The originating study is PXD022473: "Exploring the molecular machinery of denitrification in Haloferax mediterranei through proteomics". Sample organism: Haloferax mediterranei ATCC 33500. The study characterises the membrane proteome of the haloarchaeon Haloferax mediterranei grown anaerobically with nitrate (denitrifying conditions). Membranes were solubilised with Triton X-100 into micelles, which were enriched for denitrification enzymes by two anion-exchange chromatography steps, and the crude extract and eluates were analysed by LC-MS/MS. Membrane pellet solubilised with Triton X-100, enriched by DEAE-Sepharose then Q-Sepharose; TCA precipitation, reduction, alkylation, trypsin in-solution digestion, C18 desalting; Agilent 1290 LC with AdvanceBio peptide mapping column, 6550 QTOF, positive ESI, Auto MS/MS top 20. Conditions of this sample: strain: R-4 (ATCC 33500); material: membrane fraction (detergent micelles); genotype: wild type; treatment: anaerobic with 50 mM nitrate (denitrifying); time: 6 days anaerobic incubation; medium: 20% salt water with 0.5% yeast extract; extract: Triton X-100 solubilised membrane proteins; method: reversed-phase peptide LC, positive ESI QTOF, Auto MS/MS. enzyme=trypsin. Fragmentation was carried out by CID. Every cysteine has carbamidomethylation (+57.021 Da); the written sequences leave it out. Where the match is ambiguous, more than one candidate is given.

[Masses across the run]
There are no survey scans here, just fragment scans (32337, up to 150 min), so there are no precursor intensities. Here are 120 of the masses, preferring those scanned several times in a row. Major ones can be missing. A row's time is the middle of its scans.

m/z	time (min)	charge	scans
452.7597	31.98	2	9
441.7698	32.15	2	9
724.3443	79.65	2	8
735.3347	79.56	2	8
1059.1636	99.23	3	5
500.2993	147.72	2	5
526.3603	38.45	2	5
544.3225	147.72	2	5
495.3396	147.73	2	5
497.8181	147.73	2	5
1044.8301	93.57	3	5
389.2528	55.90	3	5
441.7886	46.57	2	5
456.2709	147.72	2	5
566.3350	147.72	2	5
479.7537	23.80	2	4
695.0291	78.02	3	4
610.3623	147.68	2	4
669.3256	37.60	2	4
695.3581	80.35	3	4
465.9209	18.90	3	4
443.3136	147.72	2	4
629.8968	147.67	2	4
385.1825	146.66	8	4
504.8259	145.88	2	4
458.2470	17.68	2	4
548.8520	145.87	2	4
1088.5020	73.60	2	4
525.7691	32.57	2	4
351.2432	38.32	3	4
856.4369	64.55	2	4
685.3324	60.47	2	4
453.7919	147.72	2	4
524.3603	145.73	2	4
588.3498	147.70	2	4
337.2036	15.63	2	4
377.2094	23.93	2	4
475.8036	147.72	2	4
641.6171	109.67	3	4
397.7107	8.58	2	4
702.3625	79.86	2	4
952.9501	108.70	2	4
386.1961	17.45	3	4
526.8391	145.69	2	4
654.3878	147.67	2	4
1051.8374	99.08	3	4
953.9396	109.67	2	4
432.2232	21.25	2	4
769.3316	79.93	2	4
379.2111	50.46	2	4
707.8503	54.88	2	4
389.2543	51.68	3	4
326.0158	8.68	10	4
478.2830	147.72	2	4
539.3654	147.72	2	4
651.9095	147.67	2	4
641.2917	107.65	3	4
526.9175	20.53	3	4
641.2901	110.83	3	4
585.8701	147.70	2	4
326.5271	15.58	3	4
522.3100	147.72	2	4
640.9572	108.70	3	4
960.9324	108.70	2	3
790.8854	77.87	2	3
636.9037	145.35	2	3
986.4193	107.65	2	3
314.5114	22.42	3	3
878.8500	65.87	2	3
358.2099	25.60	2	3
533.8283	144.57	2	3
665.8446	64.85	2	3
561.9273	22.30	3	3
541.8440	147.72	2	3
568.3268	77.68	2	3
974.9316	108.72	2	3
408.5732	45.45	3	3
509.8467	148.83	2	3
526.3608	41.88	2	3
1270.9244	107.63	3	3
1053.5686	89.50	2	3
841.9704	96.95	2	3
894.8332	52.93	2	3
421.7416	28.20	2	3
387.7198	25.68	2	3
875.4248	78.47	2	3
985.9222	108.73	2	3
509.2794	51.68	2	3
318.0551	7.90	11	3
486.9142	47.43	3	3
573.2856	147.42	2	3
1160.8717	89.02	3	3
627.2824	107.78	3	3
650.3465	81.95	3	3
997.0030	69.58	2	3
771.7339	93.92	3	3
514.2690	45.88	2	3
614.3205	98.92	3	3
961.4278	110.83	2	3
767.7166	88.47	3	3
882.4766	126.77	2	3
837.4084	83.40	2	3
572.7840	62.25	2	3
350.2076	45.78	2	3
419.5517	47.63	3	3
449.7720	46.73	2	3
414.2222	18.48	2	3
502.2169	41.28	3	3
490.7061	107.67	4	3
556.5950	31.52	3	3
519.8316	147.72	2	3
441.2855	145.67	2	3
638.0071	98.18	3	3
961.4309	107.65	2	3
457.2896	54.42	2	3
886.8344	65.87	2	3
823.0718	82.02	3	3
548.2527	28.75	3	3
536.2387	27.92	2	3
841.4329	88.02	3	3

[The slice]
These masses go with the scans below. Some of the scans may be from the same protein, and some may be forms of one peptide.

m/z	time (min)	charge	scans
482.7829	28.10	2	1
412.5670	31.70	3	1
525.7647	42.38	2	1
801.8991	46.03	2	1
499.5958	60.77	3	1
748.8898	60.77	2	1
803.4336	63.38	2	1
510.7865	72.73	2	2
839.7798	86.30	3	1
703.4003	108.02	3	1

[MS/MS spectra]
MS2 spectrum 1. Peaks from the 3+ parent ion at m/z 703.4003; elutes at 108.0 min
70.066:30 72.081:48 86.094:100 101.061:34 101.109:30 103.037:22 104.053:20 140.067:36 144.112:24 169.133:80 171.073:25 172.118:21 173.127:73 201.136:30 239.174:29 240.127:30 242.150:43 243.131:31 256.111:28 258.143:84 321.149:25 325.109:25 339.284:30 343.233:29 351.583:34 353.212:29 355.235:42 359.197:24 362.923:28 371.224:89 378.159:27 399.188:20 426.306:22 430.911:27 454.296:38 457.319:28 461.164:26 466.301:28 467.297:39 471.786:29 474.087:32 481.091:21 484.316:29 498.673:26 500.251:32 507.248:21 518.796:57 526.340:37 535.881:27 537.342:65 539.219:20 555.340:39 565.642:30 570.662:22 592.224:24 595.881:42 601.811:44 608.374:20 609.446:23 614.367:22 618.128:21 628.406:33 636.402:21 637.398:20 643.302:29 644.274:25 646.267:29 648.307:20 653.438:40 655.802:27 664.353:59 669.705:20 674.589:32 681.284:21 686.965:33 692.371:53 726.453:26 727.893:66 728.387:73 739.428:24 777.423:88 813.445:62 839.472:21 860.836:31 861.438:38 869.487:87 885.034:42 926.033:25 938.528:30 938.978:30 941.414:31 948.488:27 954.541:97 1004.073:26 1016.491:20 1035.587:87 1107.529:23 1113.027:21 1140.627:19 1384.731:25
ID: TVGLLAVAGGSFPVTALEHLR
Conf.: 0.99
Source protein: FMN reductase (ssuE1, I3R8J6)
Peak labels: 70.066 (immonium P), 72.081 (immonium V), 86.094 (immonium L/I), 173.127 (a2), 242.150 (internal AVA), 258.143 (b3), 343.233 (a4), 353.212 (b4-H2O), 355.235 (internal GLLA), 371.224 (b4), 466.301 (b5-H2O), 484.316 (b5), 537.342 (b6-H2O), 555.340 (b6), 636.402 (b7-H2O), 692.371 (y13 2+), 727.893 (y14 2+), 777.423 (y15 2+), 839.472 (y7), 869.487 (y17 2+), 926.033 (y18 2+), 938.528 (y8), 954.541 (y19 2+), 1004.073 (y20 2+), 1035.587 (y9)

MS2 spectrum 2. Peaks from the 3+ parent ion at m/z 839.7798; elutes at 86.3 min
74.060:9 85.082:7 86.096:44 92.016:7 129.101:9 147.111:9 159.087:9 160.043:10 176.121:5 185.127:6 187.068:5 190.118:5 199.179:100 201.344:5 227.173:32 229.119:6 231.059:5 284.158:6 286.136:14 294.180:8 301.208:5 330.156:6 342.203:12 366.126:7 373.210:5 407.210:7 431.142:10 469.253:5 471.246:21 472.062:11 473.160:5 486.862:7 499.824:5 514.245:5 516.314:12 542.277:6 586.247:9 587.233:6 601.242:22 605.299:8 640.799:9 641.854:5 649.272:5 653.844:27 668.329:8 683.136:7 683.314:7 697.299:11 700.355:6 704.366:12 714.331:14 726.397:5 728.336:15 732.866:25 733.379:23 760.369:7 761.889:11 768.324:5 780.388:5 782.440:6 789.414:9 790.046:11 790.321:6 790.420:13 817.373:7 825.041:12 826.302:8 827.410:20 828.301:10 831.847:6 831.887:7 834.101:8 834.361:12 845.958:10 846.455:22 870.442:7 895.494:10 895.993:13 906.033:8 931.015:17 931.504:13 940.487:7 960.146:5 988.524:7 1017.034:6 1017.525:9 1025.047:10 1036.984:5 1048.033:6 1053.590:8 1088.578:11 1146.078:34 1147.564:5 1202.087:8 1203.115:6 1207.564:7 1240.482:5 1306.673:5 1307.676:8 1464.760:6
ID: IIDEADAVILGTPVYHGSYSGVLK
Conf.: 0.99
Source protein: FMN reductase (ssuE1, I3R8J6)
Peak labels: 74.060 (y1 2+), 86.096 (immonium L/I), 129.101 (y1-H2O), 147.111 (y1), 199.179 (a2), 227.173 (b2), 229.119 (internal ID), 286.136 (internal DAV), 342.203 (b3), 431.142 (internal DEAD), 471.246 (b4), 542.277 (b5), 653.844 (y12 2+), 704.366 (y13 2+), 728.336 (b7), 732.866 (y14 2+), 789.414 (y15 2+), 827.410 (b8), 834.101 (prec-NH3 3+), 845.958 (y16 2+), 895.494 (y17 2+), 895.993 (y17 2+ M+1), 931.015 (y18 2+), 940.487 (b9), 988.524 (y19 2+), 1053.590 (b10), 1088.578 (y21 2+), 1146.078 (y22 2+), 1306.673 (y12), 1307.676 (y12 M+1), 1464.760 (y14)

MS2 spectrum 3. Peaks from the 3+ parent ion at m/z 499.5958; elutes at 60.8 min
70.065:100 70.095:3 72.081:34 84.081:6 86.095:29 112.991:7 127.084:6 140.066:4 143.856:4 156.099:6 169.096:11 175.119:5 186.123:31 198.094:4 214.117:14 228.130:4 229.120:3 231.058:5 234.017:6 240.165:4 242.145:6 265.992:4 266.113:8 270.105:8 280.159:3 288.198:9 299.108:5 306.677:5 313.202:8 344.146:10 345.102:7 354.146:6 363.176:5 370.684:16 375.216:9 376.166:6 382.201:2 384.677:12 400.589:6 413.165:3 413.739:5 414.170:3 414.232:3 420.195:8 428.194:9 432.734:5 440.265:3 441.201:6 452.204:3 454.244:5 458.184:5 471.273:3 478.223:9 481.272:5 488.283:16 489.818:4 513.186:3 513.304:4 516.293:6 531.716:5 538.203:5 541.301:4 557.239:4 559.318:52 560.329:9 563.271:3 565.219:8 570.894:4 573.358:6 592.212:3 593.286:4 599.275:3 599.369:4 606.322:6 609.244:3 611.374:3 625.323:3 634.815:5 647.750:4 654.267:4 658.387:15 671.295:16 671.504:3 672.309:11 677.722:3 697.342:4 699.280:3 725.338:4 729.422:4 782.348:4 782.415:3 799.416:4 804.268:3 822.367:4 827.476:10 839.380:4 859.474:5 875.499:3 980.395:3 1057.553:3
ID: NVIDDNPAVAAELR
Conf.: 0.99
Source protein: Sulfatase (yidJ, I3R1T9)
Peak labels: 70.065 (immonium P), 72.081 (immonium V), 86.095 (immonium L/I), 169.096 (internal PA), 175.119 (y1), 186.123 (a2), 214.117 (b2), 231.058 (internal DD), 280.159 (y5 2+), 288.198 (y2), 345.102 (internal DDN), 413.739 (y8 2+), 458.184 (internal IDDN), 488.283 (y4), 541.301 (y5-H2O), 559.318 (y5), 654.267 (b6-NH3), 658.387 (y6), 671.295 (b6), 729.422 (y7), 822.367 (b8-NH3), 839.380 (b8)

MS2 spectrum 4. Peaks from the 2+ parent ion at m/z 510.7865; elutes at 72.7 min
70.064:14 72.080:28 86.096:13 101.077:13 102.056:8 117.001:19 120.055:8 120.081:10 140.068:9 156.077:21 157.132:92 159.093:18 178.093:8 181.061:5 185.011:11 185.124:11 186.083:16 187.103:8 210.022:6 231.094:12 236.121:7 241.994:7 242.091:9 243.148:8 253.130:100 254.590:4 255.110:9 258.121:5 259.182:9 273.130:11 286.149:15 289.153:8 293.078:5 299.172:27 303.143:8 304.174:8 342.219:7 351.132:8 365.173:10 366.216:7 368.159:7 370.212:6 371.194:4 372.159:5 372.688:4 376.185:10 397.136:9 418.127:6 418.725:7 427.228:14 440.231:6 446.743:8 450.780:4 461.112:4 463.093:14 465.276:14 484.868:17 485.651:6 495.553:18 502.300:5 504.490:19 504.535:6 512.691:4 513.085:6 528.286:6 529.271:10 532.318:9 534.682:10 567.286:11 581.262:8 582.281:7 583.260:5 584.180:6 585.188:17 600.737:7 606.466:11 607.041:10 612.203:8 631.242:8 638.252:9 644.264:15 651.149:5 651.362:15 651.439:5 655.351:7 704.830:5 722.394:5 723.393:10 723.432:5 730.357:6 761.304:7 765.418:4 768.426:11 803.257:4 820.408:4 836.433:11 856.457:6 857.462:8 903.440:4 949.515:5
ID: ALNAWVLPH
Conf.: 0.99
Source protein: FMN reductase (ssuE1, I3R8J6)
Peak labels: 70.064 (immonium P), 72.080 (immonium V), 86.096 (immonium L/I), 156.077 (y1), 157.132 (a2), 159.093 (immonium W), 253.130 (y2), 299.172 (b3), 366.216 (y3), 370.212 (b4), 418.725 (y7 2+), 465.276 (y4), 651.362 (y5), 655.351 (b6), 722.394 (y6), 768.426 (b7), 836.433 (y7), 949.515 (y8)

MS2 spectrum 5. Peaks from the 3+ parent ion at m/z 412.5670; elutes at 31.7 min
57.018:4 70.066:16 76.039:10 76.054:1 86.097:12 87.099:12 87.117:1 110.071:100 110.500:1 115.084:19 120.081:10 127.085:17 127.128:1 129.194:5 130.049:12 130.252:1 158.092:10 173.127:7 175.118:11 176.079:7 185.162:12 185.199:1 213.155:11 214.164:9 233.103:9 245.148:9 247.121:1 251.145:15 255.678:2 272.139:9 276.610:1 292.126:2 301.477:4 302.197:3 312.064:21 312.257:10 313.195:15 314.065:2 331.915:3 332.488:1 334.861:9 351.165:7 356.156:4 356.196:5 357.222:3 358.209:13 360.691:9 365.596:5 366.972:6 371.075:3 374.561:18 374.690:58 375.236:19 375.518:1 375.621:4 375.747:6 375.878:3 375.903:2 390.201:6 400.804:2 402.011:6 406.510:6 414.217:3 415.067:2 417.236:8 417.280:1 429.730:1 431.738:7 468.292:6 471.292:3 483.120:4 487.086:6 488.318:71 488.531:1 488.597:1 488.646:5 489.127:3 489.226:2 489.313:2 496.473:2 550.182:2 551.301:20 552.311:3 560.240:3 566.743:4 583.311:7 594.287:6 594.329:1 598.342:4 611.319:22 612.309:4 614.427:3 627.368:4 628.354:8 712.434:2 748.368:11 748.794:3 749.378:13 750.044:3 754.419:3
ID: DRIPEHLVTR
Conf.: 0.99
Source protein: Sulfatase (yidJ, I3R1T9)
Peak labels: 70.066 (immonium P), 86.097 (immonium L/I), 110.071 (immonium H), 158.092 (y1-NH3), 175.118 (y1), 272.139 (b2), 313.195 (y5 2+), 357.222 (a3), 358.209 (y3-NH3), 374.690 (b6 2+), 375.236 (y3), 417.236 (y7-H2O 2+), 471.292 (y4-NH3), 488.318 (y4), 552.311 (y9-NH3 2+), 594.287 (b5-NH3), 611.319 (b5), 748.368 (b6), 754.419 (y6)

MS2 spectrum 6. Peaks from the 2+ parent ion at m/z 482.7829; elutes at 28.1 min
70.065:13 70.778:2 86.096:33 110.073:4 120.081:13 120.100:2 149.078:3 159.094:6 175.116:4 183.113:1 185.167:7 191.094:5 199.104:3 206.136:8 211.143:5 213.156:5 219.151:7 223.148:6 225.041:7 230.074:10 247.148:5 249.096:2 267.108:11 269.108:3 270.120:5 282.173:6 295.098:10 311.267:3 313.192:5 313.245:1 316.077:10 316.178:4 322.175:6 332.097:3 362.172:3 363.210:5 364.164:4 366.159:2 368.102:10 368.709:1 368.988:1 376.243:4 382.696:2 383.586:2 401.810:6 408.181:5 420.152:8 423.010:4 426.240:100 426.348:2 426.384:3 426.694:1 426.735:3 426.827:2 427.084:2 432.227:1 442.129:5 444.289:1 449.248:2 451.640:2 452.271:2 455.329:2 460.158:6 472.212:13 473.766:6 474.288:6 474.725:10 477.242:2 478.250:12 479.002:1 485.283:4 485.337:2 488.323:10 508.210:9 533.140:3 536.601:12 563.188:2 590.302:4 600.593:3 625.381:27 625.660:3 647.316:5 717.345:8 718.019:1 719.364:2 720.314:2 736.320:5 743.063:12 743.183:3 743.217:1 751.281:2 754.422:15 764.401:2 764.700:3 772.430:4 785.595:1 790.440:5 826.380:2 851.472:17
Relative to scan 5, this peptide measures about 271.13 Da lighter. Recurring here: scan 5's y1, y4, y5 2+ and y6. Shifted by that mass: that scan's b6 to 477.242 (b4 here).
ID: IPEHLVTR
Conf.: 0.98
Source protein: Sulfatase (yidJ, I3R1T9)
Peak labels: 70.065 (immonium P), 86.096 (immonium L/I), 110.073 (immonium H), 175.116 (y1), 211.143 (b2), 313.192 (y5 2+), 322.175 (b3-H2O), 368.709 (y6-H2O 2+), 426.240 (y7 2+), 449.248 (a4), 477.242 (b4), 488.323 (y4), 625.381 (y5), 754.422 (y6), 772.430 (b7-H2O), 790.440 (b7), 851.472 (y7)

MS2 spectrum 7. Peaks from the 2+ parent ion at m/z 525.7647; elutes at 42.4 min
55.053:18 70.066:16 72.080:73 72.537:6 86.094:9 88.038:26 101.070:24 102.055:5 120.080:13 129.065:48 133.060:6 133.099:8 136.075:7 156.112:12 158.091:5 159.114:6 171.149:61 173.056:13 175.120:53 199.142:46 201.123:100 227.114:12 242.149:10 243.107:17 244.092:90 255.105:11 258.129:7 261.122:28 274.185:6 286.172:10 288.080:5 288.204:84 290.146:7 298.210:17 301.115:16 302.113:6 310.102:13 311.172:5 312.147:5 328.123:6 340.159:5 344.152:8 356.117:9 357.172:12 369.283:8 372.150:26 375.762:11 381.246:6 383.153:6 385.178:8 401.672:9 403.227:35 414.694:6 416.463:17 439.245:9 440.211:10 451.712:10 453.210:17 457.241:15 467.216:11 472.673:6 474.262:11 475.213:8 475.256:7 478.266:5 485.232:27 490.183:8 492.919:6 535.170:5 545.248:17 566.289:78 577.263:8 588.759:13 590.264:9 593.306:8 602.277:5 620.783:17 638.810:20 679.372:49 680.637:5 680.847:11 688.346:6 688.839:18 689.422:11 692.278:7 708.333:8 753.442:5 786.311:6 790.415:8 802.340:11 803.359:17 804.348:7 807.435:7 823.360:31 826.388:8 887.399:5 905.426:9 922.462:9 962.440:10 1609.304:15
ID: AGDQLYDIR
Conf.: 0.99
Source protein: Sulfatase (yidJ, I3R1T9)
Peak labels: 86.094 (immonium L/I), 88.038 (immonium D), 101.070 (a2), 129.065 (b2), 136.075 (immonium Y), 158.091 (y1-NH3), 175.120 (y1), 244.092 (b3), 288.204 (y2), 301.115 (internal GDQ), 357.172 (internal DQL), 372.150 (b4), 403.227 (y3), 457.241 (a5), 467.216 (b5-H2O), 485.232 (b5), 566.289 (y4), 679.372 (y5), 790.415 (y6-NH3), 807.435 (y6), 905.426 (y7-NH3), 922.462 (y7), 962.440 (y8-NH3)
Likely co-fragmented peptide: VVVVSSTVPDHYDR [z=3] - 199.142 (b2), 290.146 (y2), 298.210 (b3), 453.210 (y3), 590.264 (y4), 802.340 (y6)

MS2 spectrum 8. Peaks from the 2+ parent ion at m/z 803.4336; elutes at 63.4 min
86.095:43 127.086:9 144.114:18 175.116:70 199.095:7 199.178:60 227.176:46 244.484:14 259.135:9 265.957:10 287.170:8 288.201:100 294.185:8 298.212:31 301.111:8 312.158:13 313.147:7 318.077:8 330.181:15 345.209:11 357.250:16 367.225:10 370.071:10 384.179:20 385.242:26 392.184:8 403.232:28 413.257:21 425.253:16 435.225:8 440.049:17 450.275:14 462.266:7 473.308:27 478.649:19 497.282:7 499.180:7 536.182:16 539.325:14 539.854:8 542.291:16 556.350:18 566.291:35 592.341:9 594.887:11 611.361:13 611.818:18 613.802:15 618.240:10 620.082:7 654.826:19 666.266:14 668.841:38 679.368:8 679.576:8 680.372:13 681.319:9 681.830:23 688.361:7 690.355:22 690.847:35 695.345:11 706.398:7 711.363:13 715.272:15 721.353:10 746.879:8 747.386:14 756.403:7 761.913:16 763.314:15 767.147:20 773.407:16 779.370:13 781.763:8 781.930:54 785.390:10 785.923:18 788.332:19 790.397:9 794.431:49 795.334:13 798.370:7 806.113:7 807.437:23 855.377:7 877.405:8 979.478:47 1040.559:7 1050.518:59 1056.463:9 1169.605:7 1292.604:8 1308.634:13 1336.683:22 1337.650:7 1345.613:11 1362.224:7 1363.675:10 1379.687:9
Relative to scan 7, the neutral mass is about 555.34 Da heavier. Shared peaks include scan 7's y1, y2, y3, y4, y5 and y6. Moved by the same mass: that scan's b5 to 1040.559 (b10 here).
ID: LIASK(carb)AGDQLYDIR
Conf.: 0.90
Source protein: Sulfatase (yidJ, I3R1T9)
Peak labels: 86.095 (immonium L/I), 175.116 (y1), 199.178 (a2), 227.176 (b2), 288.201 (y2), 298.212 (b3), 301.111 (internal GDQ), 357.250 (a4), 385.242 (b4), 403.232 (y3), 539.325 (b5-NH3), 556.350 (b5), 566.291 (y4), 654.826 (y11 2+), 679.368 (y5), 681.830 (y12-NH3 2+), 690.355 (y12 2+), 746.879 (y13 2+), 747.386 (y13 2+ M+1), 790.397 (y6-NH3), 794.431 (prec-H2O 2+), 807.437 (y6), 979.478 (y8), 1040.559 (b10), 1050.518 (y9), 1308.634 (y11), 1379.687 (y12)

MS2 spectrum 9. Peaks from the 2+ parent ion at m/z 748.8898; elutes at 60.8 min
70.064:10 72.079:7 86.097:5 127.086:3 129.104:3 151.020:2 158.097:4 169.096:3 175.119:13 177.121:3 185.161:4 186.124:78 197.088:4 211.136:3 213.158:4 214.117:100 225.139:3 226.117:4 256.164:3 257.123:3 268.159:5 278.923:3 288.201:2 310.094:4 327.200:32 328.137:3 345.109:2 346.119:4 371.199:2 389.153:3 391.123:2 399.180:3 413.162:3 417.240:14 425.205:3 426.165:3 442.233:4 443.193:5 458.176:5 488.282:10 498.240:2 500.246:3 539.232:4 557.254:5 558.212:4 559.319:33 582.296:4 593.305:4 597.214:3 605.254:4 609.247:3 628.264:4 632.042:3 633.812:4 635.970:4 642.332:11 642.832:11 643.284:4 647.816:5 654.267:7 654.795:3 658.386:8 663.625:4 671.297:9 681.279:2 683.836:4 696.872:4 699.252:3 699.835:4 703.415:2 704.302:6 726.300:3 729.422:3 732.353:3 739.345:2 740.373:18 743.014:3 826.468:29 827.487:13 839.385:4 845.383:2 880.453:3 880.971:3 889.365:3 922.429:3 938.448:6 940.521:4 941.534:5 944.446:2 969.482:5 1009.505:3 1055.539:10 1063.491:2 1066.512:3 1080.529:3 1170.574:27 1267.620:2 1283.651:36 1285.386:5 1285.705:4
Same neutral mass as scan 3, at another charge and at about the same time. The peaks in common include scan 3's b6, b8, y1, y2, y4, y5, y6 and y7.
ID: NVIDDNPAVAAELR
Conf.: 0.99
Source protein: Sulfatase (yidJ, I3R1T9)
Peak labels: 70.064 (immonium P), 72.079 (immonium V), 86.097 (immonium L/I), 169.096 (internal PA), 175.119 (y1), 186.124 (a2), 213.158 (internal VI), 214.117 (b2), 288.201 (y2), 327.200 (b3), 417.240 (y3), 425.205 (b4-NH3), 442.233 (b4), 488.282 (y4), 557.254 (b5), 559.319 (y5), 633.812 (y12-NH3 2+), 642.332 (y12 2+), 642.832 (y12 2+ M+1), 654.267 (b6-NH3), 658.386 (y6), 671.297 (b6), 729.422 (y7), 740.373 (prec-NH3 2+), 826.468 (y8), 839.385 (b8), 938.448 (b9), 940.521 (y9), 1009.505 (b10), 1055.539 (y10), 1063.491 (b11-NH3), 1080.529 (b11), 1170.574 (y11), 1283.651 (y12)

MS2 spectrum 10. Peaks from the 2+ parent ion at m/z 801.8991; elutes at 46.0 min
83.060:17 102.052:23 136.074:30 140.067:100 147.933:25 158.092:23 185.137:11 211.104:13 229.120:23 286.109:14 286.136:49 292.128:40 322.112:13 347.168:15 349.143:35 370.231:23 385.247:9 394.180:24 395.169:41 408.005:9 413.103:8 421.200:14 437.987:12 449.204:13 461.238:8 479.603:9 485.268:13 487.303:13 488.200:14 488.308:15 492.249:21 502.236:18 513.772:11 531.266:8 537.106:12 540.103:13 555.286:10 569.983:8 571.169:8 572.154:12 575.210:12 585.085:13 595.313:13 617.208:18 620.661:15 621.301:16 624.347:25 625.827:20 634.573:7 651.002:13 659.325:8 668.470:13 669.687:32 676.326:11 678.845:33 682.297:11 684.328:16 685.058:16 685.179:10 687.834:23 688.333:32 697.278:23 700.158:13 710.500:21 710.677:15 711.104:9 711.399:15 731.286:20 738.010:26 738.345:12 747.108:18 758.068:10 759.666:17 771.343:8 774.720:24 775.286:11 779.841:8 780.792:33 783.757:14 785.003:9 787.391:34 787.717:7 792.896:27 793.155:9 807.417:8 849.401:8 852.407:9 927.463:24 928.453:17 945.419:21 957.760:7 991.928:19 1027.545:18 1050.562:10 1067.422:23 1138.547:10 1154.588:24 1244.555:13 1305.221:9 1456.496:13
ID: (ac)-SVGYQVTSDHQLAR
Conf.: 0.99
Source protein: Ferritin-like domain-containing protein (HFX_0830, I3R2U2)
Peak labels: 136.074 (immonium Y), 158.092 (y1-NH3), 211.104 (b2-H2O), 229.120 (b2), 286.136 (b3), 449.204 (b4), 487.303 (y4), 513.772 (y9 2+), 624.347 (y5), 659.325 (y11 2+), 676.326 (b6), 678.845 (y12-H2O 2+), 687.834 (y12 2+), 688.333 (y12 2+ M+1), 792.896 (prec-H2O 2+), 927.463 (y8), 1154.588 (y10), 1244.555 (b11)

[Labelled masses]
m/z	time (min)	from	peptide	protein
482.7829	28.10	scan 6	IPEHLVTR	yidJ
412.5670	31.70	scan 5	DRIPEHLVTR	yidJ
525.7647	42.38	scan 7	AGDQLYDIR	yidJ
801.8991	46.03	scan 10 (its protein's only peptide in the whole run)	(ac)-SVGYQVTSDHQLAR	Ferritin-like domain-containing protein (I3R2U2) (rests on one peptide)
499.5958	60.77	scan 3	NVIDDNPAVAAELR	yidJ
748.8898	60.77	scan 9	NVIDDNPAVAAELR	yidJ
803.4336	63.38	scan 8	LIASK(carb)AGDQLYDIR	yidJ
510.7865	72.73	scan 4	ALNAWVLPH	ssuE1
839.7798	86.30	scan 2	IIDEADAVILGTPVYHGSYSGVLK	ssuE1
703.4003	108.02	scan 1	TVGLLAVAGGSFPVTALEHLR	ssuE1

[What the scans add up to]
- Scans 1, 2 and 4: 3 peptides of FMN reductase (ssuE1, I3R8J6). These scans cover residues 66-89, 104-124 and 129-137 of its 192 residues.
- Scans 3, 5, 6, 7, 8 and 9: 5 peptides of Sulfatase (yidJ, I3R1T9). These scans cover residues 387-400 and 408-431 of its 458 residues.